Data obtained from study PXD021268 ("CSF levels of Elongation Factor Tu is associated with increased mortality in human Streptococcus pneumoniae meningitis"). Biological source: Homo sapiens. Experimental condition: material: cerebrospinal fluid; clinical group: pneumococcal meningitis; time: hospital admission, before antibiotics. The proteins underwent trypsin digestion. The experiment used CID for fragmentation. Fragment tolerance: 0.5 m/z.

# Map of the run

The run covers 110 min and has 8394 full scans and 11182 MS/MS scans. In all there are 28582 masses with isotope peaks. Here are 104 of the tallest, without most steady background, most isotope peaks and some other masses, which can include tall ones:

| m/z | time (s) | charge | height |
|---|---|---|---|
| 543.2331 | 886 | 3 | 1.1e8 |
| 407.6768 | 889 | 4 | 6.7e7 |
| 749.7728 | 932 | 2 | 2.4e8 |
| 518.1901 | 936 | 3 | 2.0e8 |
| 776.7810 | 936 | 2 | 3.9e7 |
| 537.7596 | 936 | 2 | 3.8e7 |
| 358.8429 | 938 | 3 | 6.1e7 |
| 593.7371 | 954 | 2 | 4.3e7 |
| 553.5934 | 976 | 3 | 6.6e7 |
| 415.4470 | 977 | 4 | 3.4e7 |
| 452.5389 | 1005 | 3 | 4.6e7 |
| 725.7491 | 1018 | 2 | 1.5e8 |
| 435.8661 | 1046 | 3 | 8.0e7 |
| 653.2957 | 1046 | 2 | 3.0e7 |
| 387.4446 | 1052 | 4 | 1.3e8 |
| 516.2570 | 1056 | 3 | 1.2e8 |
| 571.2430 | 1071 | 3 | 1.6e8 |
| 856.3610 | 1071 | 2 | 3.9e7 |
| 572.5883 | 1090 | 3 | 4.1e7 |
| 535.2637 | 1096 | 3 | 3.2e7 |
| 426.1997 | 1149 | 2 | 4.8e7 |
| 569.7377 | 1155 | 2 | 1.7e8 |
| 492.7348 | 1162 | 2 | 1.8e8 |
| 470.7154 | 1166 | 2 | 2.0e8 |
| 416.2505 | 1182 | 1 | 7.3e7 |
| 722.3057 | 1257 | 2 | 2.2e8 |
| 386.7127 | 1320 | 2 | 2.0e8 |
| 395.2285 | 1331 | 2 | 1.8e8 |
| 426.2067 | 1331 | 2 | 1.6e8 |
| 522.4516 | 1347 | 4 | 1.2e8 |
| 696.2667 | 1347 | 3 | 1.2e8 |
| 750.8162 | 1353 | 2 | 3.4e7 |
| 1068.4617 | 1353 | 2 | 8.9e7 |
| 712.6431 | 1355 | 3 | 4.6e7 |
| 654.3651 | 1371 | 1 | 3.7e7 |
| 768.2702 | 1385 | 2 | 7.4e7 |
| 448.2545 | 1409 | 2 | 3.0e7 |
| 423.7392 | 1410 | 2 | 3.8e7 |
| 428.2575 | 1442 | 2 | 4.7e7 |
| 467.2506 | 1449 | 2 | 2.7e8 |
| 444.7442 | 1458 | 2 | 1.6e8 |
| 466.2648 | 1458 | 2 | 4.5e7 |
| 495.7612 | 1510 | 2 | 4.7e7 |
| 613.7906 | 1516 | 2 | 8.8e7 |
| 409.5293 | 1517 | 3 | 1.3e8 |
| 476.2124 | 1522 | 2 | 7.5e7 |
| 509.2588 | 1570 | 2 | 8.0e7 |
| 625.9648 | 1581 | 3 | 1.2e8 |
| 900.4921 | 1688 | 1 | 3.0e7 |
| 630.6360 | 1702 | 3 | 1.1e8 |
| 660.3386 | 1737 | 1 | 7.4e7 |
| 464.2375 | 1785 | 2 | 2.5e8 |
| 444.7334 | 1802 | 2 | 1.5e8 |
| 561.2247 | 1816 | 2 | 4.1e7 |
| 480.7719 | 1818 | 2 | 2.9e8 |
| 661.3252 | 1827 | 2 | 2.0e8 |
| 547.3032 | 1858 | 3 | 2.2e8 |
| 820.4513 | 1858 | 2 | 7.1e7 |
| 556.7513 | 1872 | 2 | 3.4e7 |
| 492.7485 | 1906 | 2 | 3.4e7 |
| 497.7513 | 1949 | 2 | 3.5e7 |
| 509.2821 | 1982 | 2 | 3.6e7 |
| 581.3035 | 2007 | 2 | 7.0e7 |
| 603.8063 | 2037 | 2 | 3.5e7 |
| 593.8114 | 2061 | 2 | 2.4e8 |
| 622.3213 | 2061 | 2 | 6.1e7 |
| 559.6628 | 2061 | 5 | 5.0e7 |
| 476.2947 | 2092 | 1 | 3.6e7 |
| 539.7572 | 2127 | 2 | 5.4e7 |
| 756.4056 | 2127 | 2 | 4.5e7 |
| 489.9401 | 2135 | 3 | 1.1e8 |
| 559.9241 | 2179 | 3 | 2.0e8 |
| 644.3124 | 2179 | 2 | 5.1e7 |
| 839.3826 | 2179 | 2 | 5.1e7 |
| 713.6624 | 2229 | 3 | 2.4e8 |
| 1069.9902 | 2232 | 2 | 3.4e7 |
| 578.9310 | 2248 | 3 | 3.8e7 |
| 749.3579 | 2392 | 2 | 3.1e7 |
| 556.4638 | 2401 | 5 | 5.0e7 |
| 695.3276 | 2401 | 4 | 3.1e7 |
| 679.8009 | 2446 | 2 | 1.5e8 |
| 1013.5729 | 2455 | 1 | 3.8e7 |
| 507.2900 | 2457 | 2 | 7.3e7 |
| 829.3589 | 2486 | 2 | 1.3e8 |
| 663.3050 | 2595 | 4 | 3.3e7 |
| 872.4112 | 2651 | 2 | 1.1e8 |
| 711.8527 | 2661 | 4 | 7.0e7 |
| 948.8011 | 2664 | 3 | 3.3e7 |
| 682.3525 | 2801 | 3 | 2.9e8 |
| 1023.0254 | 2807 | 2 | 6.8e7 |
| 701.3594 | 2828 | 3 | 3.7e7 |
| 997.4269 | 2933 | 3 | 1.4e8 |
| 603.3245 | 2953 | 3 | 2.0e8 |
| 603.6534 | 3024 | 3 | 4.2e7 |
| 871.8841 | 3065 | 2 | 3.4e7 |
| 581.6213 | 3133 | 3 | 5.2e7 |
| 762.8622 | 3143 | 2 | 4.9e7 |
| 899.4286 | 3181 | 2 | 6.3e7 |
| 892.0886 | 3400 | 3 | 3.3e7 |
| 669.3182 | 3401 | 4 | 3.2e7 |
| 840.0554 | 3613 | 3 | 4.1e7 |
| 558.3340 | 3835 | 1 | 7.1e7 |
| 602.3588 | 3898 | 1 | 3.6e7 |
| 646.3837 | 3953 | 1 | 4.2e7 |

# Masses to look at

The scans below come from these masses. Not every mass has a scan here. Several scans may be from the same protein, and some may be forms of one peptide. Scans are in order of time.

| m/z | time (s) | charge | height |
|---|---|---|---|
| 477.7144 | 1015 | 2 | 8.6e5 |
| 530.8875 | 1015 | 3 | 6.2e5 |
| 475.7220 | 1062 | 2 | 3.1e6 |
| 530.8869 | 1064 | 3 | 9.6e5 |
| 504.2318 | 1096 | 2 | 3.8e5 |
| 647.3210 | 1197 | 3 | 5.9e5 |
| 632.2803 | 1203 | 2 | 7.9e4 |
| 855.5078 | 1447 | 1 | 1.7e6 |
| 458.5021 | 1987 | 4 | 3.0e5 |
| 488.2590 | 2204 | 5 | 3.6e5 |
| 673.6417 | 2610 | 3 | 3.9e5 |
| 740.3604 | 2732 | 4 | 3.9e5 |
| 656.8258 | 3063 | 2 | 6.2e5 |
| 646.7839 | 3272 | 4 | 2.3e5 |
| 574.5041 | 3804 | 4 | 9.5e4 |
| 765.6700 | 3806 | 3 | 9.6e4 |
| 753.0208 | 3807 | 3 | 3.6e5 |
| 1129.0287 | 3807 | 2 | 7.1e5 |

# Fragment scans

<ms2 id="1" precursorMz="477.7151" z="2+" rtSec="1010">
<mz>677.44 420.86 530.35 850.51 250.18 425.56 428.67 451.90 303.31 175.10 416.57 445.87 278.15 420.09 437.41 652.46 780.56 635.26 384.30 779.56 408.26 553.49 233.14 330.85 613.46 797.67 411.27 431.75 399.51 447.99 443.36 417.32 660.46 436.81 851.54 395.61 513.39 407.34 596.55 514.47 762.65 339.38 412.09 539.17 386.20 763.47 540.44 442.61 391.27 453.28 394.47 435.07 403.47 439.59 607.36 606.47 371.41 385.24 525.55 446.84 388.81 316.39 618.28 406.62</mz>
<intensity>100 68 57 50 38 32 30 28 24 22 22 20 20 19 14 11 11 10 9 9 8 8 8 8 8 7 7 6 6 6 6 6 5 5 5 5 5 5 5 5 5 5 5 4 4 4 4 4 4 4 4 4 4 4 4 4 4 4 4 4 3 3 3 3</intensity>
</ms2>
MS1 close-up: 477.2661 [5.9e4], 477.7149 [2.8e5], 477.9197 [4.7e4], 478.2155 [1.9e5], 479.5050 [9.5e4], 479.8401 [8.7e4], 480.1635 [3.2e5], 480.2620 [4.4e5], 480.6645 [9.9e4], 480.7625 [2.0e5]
Interpreted peaks: {"175.10": "y1", "303.31": "y2", "416.57": "y3", "530.35": "y4", "677.44": "y5", "420.86": "y6^2", "278.15": "b2", "425.56": "b3", "539.17": "b4", "652.46": "b5", "780.56": "b6", "513.39": "y4-NH3", "660.46": "y5-NH3", "407.34": "b3-H2O", "408.26": "b3-NH3", "635.26": "b5-NH3", "250.18": "a2"}
Top hit: NYM[Oxidation]NLQR (confidence 0.99)
From: Complement C3 (C3, P01024)

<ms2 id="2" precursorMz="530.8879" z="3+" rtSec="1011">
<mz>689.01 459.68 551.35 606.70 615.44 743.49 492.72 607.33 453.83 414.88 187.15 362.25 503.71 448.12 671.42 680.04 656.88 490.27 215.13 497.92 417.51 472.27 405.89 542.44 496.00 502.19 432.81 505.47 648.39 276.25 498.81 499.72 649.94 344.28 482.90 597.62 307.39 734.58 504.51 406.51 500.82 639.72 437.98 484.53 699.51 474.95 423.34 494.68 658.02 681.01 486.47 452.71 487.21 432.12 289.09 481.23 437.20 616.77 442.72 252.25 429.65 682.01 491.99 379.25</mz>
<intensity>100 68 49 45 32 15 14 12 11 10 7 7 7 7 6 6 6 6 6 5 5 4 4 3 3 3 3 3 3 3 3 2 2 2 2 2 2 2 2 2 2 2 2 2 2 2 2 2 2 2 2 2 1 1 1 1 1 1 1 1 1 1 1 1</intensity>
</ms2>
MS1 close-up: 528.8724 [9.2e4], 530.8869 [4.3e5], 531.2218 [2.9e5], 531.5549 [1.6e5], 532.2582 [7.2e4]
Interpreted peaks: {"505.47": "y4", "414.88": "y6^2", "551.35": "y9^2", "615.44": "y10^2", "689.01": "y11^2", "459.68": "y11^3", "492.72": "y12^3", "215.13": "b2", "362.25": "b3", "490.27": "b4", "648.39": "b6", "453.83": "y11-H2O^3", "187.15": "a2"}
Top hit: DVM[Oxidation]QGTDEH[Carbamidomethyl]VVC[Carbamidomethyl]K (confidence 0.75) / DVM[Oxidation]QGTDE[Carbamidomethyl]HVVC[Carbamidomethyl]K (confidence 0.10) / none of these (confidence 0.15)
From: Immunoglobulin heavy constant mu (IGHM, P01871)

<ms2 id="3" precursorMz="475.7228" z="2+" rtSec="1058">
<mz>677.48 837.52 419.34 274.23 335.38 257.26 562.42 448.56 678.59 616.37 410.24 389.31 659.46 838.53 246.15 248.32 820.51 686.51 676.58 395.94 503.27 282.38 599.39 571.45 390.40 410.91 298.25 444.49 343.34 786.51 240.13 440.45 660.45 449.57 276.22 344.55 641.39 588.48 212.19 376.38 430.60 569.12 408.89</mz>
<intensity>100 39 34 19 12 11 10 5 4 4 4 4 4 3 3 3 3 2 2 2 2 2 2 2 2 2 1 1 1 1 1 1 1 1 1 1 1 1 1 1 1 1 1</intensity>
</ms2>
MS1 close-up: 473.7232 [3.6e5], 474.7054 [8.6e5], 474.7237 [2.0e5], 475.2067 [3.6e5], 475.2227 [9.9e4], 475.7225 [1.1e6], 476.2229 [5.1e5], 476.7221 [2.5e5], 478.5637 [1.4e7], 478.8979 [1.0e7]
Interpreted peaks: {"248.32": "y2", "335.38": "y3", "562.42": "y5", "677.48": "y6", "837.52": "y7", "419.34": "y7^2", "274.23": "b2", "389.31": "b3", "616.37": "b5", "659.46": "y6-H2O", "820.51": "y7-NH3", "257.26": "b2-NH3", "686.51": "b6-NH3", "246.15": "a2", "678.59": "y6 M+1", "838.53": "y7 M+1"}
Top hit: LC[Carbamidomethyl]DNLSTK (confidence 0.99)
From: Vitamin D-binding protein (GC, P02774)

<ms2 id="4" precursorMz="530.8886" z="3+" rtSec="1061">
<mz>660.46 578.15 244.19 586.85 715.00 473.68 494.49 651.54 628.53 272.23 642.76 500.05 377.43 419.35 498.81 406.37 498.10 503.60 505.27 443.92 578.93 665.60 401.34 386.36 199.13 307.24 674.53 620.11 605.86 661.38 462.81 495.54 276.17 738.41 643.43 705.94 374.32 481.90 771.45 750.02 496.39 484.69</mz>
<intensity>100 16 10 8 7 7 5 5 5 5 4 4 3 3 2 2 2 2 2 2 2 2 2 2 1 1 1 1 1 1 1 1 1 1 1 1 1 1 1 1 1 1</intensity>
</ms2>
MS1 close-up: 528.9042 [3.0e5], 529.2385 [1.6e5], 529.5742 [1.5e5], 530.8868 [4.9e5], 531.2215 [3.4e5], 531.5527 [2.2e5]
Interpreted peaks: {"406.37": "y3", "505.27": "y4", "494.49": "y8^2", "586.85": "y10^2", "660.46": "y11^2", "272.23": "b2", "419.35": "b3", "377.43": "y6-H2O^2", "578.15": "y10-H2O^2", "651.54": "y11-H2O^2", "244.19": "a2"}
Top hit: [Carbamidomethyl]-DVM[Oxidation]QGTDEHVVC[Carbamidomethyl]K (confidence 0.50) / D[Carbamidomethyl]VM[Oxidation]QGTDEHVVC[Carbamidomethyl]K (confidence 0.10) / none of these (confidence 0.40)
From: Immunoglobulin heavy constant mu (IGHM, P01871), if the peptide is right

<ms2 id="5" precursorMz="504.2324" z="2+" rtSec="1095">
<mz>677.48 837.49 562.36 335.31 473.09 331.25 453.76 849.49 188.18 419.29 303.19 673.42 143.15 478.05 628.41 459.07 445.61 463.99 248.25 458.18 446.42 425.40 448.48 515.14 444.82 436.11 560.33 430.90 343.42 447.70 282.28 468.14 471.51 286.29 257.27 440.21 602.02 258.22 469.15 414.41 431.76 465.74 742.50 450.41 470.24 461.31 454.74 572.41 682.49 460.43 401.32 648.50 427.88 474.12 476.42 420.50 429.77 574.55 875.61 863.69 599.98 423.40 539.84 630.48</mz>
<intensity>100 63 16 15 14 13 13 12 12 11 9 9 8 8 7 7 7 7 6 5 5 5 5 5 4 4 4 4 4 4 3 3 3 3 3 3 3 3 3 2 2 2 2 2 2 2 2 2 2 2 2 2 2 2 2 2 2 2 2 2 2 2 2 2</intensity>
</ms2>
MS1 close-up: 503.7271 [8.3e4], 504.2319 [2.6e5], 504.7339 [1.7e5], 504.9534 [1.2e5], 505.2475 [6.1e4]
Compared with scan 3, the neutral mass is about 57.02 Da heavier. The peaks in common include that scan's y2, y3, y5, y6, y7 and y7^2. Moved by the same mass: that scan's b2 to 331.25, b5 to 673.42.
Interpreted peaks: {"248.25": "y2", "335.31": "y3", "448.48": "y4", "562.36": "y5", "677.48": "y6", "837.49": "y7", "419.29": "y7^2", "331.25": "b2", "560.33": "b4", "673.42": "b5", "742.50": "b6-H2O", "143.15": "a1", "303.19": "a2"}
Top hit: [Carbamidomethyl]-LC[Carbamidomethyl]DNLSTK (confidence 0.85) / none of these (confidence 0.15)
From: Vitamin D-binding protein (GC, P02774)

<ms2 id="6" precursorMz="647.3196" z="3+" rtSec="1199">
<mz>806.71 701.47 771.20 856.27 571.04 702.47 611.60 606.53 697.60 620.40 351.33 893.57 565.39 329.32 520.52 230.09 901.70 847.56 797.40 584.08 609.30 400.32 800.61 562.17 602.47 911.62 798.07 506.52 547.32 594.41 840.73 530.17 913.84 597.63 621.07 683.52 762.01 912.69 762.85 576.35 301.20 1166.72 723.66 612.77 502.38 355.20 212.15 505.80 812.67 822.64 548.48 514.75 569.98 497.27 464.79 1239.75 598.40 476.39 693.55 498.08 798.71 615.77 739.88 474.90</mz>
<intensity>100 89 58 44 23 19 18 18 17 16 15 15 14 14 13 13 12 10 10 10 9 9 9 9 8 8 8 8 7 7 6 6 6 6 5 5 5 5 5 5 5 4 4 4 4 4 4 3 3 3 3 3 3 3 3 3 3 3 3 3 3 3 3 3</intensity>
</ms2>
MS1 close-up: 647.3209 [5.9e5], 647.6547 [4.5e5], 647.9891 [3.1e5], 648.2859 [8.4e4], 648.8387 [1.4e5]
Interpreted peaks: {"476.39": "y5", "701.47": "y7", "351.33": "y7^2", "800.61": "y8", "901.70": "y9", "1166.72": "y11", "584.08": "y11^2", "697.60": "y13^2", "771.20": "y14^2", "806.71": "y15^2", "856.27": "y16^2", "913.84": "y17^2", "230.09": "b2", "329.32": "b3", "400.32": "b4", "547.32": "b5", "911.62": "b8", "520.52": "b9^2", "571.04": "b10^2", "1239.75": "b11", "620.40": "b11^2", "840.73": "b15^2", "683.52": "y7-H2O", "762.01": "y14-H2O^2", "212.15": "b2-H2O", "893.57": "b8-H2O", "562.17": "b10-H2O^2", "611.60": "b11-H2O^2", "301.20": "a3", "548.48": "b5 M+1", "702.47": "y7 M+1", "912.69": "b8 M+1"}
Top hit: [Carbamidomethyl]-GDVAFVKHQTVPQNTGGK (confidence 0.80) / GD[Carbamidomethyl]VAFVKHQTVPQNTGGK (confidence 0.05) / none of these (confidence 0.15)
From: Serotransferrin (TF, P02787)

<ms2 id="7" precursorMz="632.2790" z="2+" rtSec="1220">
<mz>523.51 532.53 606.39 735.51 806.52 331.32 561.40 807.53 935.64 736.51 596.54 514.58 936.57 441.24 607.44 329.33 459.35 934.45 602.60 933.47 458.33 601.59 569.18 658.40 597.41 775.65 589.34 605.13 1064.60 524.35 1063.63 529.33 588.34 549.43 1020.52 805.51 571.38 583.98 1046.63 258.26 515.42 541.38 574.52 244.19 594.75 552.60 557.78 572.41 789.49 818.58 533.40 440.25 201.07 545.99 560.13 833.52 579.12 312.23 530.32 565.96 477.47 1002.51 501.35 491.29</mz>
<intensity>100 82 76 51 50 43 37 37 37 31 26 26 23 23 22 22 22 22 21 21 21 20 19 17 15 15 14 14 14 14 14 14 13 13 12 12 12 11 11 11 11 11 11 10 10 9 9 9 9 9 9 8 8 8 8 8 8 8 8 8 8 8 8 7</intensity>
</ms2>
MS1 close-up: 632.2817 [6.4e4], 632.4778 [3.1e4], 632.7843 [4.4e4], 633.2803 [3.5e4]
Interpreted peaks: {"244.19": "y2", "331.32": "y3", "459.35": "y4", "606.39": "y5", "735.51": "y6", "806.52": "y7", "935.64": "y8", "1063.63": "y9", "532.53": "y9^2", "201.07": "b2", "329.33": "b3", "458.33": "b4", "529.33": "b5", "658.40": "b6", "805.51": "b7", "933.47": "b8", "1020.52": "b9", "789.49": "y7-NH3", "1046.63": "y9-NH3", "523.51": "y9-H2O^2", "312.23": "b3-NH3", "440.25": "b4-H2O", "441.24": "b4-NH3", "1002.51": "b9-H2O", "501.35": "a5", "607.44": "y5 M+1", "736.51": "y6 M+1", "936.57": "y8 M+1"}
Top hit: AEQEAEFQSPK (confidence 0.99)
From: Inter-alpha-trypsin inhibitor heavy chain H4 (ITIH4, Q14624)

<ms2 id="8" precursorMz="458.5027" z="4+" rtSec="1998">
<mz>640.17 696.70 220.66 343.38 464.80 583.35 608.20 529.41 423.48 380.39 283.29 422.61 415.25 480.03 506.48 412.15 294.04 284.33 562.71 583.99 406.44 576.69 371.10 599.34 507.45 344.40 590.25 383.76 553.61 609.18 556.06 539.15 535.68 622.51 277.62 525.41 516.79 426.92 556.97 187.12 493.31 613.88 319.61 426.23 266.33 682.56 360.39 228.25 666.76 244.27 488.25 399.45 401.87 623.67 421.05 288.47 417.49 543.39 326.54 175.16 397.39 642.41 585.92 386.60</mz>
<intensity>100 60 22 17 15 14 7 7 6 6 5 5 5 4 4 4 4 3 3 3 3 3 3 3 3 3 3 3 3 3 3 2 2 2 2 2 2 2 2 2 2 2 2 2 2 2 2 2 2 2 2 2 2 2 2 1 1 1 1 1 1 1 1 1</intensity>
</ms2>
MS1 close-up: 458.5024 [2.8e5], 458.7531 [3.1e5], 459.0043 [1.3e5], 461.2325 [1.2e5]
Interpreted peaks: {"343.38": "y3", "220.66": "y4^2", "583.35": "b10^2", "640.17": "b11^2", "696.70": "b12^2", "464.80": "y8^2 or b12^3"}
Top hit: [Carbamidomethyl]-GVALHRPDVYLLPPAR (confidence 0.35) / GVALH[Carbamidomethyl]RPDVYLLPPAR (confidence 0.25) / GVALHRPD[Carbamidomethyl]VYLLPPAR (confidence 0.15) / none of these (confidence 0.25)
From: Immunoglobulin heavy constant mu (IGHM, P01871) (or a close relative), if the peptide is right

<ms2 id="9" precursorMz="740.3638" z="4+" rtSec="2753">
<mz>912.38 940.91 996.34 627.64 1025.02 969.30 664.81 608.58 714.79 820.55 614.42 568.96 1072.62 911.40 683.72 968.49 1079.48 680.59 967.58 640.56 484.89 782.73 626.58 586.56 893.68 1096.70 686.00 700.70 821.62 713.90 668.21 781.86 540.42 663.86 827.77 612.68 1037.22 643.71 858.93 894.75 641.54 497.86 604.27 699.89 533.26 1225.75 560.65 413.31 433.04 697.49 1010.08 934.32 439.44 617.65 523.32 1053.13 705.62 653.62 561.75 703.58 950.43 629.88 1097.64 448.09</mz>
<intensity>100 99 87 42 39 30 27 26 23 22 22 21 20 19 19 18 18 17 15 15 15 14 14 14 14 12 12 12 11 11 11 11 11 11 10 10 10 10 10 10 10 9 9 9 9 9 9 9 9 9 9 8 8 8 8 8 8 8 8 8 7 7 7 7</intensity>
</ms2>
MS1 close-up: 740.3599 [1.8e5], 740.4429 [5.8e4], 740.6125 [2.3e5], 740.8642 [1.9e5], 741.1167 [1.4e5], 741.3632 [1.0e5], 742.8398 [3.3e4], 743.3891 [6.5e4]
Interpreted peaks: -
Top hit: unidentified

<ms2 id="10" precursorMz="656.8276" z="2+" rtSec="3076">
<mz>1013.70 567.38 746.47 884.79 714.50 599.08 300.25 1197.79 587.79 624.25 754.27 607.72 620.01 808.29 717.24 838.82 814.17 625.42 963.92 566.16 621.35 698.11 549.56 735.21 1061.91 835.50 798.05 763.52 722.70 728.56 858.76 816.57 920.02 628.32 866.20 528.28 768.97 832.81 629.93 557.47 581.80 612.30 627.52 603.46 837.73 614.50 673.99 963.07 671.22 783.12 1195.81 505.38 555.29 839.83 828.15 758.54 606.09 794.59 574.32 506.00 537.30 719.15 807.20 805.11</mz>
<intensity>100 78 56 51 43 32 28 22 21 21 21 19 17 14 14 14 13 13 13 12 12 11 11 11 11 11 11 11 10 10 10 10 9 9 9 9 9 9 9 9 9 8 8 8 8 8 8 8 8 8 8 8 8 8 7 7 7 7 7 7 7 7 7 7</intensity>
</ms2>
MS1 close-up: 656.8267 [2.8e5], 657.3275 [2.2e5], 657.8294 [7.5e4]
Interpreted peaks: {"300.25": "y3", "567.38": "y6", "714.50": "y7", "746.47": "b6", "1013.70": "b9", "1197.79": "b11"}
Top hit: LLQDEFPGIPSP (confidence 0.60) / none of these (confidence 0.40)
From: Hemopexin (HPX, P02790), if the peptide is right

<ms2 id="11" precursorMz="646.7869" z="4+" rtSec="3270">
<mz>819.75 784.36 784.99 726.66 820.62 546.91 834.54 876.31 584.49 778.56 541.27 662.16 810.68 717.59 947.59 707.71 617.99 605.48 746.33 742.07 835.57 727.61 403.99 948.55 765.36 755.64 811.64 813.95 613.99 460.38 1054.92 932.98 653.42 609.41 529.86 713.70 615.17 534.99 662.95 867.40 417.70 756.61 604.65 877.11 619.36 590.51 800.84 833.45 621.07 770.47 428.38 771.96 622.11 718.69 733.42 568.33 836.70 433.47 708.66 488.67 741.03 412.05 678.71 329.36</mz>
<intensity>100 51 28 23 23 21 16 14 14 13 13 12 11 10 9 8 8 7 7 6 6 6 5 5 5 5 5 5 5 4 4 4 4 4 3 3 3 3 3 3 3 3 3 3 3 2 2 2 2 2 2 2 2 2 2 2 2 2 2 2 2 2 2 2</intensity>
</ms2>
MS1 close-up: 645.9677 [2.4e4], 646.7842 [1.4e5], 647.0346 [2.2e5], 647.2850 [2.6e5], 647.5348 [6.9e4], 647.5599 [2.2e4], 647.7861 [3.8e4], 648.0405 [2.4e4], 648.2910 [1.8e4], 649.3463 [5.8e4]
Interpreted peaks: -
Top hit: no reliable match

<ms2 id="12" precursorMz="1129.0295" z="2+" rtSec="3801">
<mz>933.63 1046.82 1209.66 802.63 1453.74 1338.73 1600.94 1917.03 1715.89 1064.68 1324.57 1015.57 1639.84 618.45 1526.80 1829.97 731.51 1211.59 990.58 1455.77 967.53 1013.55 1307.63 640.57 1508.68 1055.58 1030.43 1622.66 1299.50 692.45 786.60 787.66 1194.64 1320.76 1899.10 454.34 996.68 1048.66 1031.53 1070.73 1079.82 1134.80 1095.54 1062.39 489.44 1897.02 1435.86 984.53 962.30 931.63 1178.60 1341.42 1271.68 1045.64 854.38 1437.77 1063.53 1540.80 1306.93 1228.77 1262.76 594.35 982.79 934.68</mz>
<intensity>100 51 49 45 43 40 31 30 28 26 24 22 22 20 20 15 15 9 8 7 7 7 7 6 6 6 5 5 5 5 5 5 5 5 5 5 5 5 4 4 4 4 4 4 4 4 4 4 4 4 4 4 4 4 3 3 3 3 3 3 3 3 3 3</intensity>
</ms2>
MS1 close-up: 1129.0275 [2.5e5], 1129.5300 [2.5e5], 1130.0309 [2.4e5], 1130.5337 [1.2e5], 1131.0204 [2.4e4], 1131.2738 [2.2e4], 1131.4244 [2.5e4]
Interpreted peaks: {"489.44": "y4", "618.45": "y5", "731.51": "y6", "802.63": "y7", "933.63": "y8", "1046.82": "y9", "1209.66": "y10", "1338.73": "y11", "1453.74": "y12", "1600.94": "y13", "1715.89": "y14", "1829.97": "y15", "1917.03": "y16", "1015.57": "y17^2", "1079.82": "y18^2", "1048.66": "b9", "1211.59": "b10", "1324.57": "b11", "1455.77": "b12", "1526.80": "b13", "1639.84": "b14", "1897.02": "b16", "1320.76": "y11-H2O", "1435.86": "y12-H2O", "1899.10": "y16-H2O", "786.60": "b7-H2O", "1194.64": "b10-NH3", "1307.63": "b11-NH3", "1437.77": "b12-H2O", "1508.68": "b13-H2O", "934.68": "y8 M+1"}
Top hit: VQLSNDFDEYIMAIEQTIK (confidence 0.99)
From: Complement C3 (C3, P01024)

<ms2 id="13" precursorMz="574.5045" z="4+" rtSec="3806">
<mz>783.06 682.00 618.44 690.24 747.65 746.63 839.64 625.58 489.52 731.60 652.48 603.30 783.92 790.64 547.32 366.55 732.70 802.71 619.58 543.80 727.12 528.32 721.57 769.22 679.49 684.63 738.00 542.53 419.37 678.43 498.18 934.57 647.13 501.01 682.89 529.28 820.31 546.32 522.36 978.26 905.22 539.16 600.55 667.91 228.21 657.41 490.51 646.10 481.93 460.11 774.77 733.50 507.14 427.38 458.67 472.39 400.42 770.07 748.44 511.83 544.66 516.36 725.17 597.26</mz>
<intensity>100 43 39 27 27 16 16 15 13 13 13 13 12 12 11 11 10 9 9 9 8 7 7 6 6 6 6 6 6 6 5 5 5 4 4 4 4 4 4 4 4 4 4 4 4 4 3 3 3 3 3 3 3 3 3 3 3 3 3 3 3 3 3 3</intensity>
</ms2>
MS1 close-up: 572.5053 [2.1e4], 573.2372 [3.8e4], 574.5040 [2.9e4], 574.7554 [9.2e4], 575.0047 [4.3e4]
Compared with scan 12, this peptide measures about 37.94 Da heavier. The peaks in common include scan 12's y4, y5, y6 and y7.
Interpreted peaks: {"489.52": "y4", "618.44": "y5", "731.60": "y6", "366.55": "y6^2", "802.71": "y7", "746.63": "y12^2", "934.57": "y15^2", "978.26": "y16^2", "228.21": "b2", "542.53": "b5", "657.41": "b6", "543.80": "b9^2", "625.58": "b10^2", "682.00": "b11^2", "747.65": "b12^2", "783.06": "b13^2", "839.64": "b14^2", "490.51": "y4 M+1", "619.58": "y5 M+1"}
Top hit: VQLSNDFDEYIMAIEQTIK plus a calcium ion in place of two protons (+37.947 Da), site not determined (confidence 0.90)
From: Complement C3 (C3, P01024)

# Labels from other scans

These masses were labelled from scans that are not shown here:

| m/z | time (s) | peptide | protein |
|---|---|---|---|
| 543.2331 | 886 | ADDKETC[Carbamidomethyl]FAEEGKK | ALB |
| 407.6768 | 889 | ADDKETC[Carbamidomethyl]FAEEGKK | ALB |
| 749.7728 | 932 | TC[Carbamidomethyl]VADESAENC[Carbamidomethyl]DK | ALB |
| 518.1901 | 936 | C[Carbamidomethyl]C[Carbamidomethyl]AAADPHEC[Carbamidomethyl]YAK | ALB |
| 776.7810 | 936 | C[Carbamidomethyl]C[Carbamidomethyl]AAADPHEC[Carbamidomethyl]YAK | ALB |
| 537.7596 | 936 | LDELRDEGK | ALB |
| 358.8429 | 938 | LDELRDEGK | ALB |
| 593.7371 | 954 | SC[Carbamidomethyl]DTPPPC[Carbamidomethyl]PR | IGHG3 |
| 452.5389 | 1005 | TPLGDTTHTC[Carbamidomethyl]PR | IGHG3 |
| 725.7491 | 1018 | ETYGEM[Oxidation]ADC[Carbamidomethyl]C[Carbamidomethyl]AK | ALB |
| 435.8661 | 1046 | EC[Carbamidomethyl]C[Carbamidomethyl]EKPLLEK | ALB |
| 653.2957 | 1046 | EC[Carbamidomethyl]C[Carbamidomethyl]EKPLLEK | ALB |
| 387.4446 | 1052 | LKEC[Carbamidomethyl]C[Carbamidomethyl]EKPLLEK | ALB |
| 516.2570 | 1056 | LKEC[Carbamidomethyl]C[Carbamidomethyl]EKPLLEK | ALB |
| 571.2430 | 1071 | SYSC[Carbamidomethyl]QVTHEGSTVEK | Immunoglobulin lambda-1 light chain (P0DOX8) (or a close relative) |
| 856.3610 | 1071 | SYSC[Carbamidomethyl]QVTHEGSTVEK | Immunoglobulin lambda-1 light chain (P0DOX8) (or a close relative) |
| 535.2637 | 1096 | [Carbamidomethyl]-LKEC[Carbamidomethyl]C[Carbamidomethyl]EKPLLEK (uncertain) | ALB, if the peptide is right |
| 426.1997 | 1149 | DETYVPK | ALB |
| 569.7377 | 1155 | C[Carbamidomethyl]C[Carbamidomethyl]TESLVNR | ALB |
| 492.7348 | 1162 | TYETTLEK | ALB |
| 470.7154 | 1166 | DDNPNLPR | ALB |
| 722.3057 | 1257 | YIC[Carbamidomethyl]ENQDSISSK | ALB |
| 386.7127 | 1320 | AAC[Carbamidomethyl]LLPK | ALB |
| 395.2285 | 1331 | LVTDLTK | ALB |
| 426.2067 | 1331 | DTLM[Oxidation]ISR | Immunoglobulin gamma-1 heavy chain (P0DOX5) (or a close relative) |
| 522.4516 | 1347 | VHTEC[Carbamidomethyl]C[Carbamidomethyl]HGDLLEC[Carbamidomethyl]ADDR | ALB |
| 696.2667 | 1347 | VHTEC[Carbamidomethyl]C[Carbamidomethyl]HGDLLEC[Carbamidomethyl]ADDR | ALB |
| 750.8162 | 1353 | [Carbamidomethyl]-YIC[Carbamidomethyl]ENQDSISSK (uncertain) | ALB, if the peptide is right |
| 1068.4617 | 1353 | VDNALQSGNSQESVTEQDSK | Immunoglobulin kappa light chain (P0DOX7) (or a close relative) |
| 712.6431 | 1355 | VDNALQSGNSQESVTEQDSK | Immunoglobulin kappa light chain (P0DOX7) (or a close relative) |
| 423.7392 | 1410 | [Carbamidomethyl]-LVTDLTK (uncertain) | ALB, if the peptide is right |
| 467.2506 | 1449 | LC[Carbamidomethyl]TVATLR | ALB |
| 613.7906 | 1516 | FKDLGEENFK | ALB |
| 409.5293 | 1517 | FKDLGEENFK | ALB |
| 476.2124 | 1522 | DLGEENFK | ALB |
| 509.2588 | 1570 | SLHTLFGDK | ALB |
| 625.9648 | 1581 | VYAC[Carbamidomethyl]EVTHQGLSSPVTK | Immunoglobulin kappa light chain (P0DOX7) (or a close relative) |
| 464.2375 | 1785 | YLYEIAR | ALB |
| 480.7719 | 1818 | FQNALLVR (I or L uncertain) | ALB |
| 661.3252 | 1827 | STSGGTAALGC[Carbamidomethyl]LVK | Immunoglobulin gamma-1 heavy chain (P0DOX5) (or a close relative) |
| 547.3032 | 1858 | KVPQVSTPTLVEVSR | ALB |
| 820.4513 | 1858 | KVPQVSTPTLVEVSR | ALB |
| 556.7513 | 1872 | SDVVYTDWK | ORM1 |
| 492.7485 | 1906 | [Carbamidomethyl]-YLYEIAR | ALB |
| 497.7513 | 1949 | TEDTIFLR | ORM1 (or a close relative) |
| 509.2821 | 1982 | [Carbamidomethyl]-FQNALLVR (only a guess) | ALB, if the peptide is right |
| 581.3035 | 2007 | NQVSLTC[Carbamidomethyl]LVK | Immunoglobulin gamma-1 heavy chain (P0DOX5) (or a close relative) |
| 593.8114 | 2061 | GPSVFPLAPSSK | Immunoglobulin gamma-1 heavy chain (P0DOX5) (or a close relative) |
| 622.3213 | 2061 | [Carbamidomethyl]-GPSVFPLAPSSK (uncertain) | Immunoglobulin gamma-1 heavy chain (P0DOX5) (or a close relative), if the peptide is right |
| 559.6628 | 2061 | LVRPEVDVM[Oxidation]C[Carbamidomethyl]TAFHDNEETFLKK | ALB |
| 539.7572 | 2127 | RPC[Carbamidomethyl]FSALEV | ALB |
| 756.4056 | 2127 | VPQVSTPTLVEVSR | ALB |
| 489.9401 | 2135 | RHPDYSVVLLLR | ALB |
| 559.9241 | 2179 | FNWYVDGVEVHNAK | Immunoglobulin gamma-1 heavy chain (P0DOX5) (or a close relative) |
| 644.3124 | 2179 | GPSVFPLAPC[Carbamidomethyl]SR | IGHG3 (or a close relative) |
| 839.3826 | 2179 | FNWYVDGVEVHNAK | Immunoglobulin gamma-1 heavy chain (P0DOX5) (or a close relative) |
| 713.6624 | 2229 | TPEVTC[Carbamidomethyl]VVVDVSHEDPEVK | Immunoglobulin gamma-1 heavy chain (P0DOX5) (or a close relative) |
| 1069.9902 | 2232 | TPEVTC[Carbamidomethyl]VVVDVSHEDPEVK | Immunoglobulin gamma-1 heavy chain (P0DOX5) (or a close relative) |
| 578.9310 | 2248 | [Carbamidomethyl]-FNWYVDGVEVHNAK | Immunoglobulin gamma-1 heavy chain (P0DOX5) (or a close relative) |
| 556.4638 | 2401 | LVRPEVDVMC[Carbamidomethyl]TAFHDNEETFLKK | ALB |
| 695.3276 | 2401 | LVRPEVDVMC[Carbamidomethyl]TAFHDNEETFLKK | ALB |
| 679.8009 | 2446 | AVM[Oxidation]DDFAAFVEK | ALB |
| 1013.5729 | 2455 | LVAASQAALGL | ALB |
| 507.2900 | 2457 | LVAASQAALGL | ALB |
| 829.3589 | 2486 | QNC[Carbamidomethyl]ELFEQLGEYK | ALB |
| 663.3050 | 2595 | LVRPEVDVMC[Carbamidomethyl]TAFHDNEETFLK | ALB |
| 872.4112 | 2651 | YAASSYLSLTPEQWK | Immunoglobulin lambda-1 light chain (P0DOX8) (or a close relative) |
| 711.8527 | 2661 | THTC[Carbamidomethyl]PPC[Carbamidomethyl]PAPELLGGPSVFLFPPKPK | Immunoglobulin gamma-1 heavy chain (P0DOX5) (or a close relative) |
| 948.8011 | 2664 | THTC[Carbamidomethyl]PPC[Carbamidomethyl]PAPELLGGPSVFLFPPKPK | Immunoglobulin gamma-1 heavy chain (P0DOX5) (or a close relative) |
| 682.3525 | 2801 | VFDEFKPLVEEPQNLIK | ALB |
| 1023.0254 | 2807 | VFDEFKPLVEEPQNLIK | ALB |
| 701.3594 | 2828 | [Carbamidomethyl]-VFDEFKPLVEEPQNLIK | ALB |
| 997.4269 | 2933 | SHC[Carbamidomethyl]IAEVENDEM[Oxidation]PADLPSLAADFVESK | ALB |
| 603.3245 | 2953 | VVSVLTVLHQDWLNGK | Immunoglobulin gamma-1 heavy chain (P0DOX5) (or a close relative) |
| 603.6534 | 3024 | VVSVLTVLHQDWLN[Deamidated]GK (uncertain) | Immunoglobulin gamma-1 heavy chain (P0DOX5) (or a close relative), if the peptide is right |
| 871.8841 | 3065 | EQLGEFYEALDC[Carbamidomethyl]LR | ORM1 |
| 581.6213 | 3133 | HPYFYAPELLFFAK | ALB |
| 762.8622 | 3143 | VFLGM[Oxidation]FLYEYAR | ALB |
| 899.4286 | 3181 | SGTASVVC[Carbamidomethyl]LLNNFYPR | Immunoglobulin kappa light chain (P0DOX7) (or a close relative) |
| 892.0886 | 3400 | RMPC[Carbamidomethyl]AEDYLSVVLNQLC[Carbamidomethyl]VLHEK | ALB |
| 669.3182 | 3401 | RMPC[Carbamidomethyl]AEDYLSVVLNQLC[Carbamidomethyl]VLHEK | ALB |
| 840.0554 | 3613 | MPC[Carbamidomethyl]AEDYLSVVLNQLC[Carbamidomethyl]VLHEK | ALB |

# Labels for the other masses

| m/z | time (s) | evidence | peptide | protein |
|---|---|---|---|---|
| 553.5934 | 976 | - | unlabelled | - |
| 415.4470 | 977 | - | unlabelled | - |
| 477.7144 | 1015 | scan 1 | NYM[Oxidation]NLQR | C3 |
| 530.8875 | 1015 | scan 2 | DVM[Oxidation]QGTDEH[Carbamidomethyl]VVC[Carbamidomethyl]K (site uncertain) | IGHM |
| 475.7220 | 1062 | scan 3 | LC[Carbamidomethyl]DNLSTK | GC |
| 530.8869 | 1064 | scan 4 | [Carbamidomethyl]-DVM[Oxidation]QGTDEHVVC[Carbamidomethyl]K (uncertain) | IGHM, if the peptide is right |
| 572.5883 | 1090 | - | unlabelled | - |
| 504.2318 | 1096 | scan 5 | [Carbamidomethyl]-LC[Carbamidomethyl]DNLSTK | GC |
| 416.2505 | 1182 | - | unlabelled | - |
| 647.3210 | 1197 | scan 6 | [Carbamidomethyl]-GDVAFVKHQTVPQNTGGK (site uncertain) | TF |
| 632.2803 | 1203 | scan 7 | AEQEAEFQSPK | ITIH4 |
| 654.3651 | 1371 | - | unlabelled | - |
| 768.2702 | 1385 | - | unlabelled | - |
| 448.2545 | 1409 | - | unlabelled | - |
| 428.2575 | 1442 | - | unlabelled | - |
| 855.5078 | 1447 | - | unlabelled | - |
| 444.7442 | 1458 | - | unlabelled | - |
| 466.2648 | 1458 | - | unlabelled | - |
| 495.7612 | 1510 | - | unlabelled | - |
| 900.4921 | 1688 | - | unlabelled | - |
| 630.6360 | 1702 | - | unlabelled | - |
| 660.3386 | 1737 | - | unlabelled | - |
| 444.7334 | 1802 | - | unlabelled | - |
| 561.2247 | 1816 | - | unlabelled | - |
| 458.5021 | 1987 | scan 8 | [Carbamidomethyl]-GVALHRPDVYLLPPAR (only a guess) | IGHM (or a close relative), if the peptide is right |
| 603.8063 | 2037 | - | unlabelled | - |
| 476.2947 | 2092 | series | probably an ethoxylated polymer, in a series 44.026 Da apart in neutral mass | - |
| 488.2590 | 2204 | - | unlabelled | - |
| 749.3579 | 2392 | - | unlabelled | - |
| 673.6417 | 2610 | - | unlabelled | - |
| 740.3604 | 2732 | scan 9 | unlabelled | - |
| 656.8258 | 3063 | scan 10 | LLQDEFPGIPSP (uncertain) | HPX, if the peptide is right |
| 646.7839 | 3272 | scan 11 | unlabelled | - |
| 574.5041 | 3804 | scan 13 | VQLSNDFDEYIMAIEQTIK and a calcium ion in place of two protons (+37.947 Da), position not fixed by the fragments | C3 |
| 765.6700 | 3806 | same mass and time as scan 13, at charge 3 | VQLSNDFDEYIMAIEQTIK plus a calcium ion in place of two protons (+37.947 Da), site not determined | C3 |
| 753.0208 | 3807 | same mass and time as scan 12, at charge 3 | VQLSNDFDEYIMAIEQTIK | C3 |
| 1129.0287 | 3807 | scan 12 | VQLSNDFDEYIMAIEQTIK | C3 |
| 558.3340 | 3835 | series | probably an ethoxylated polymer, in a series 44.026 Da apart in neutral mass | - |
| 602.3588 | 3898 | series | probably an ethoxylated polymer, in a series 44.026 Da apart in neutral mass | - |
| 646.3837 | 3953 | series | probably an ethoxylated polymer, in a series 44.026 Da apart in neutral mass | - |

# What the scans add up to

- Scans 1, 12 and 13: 2 peptides of Complement C3 (C3, P01024). These scans cover residues 1179-1185 and 1552-1570 of its 1663 residues.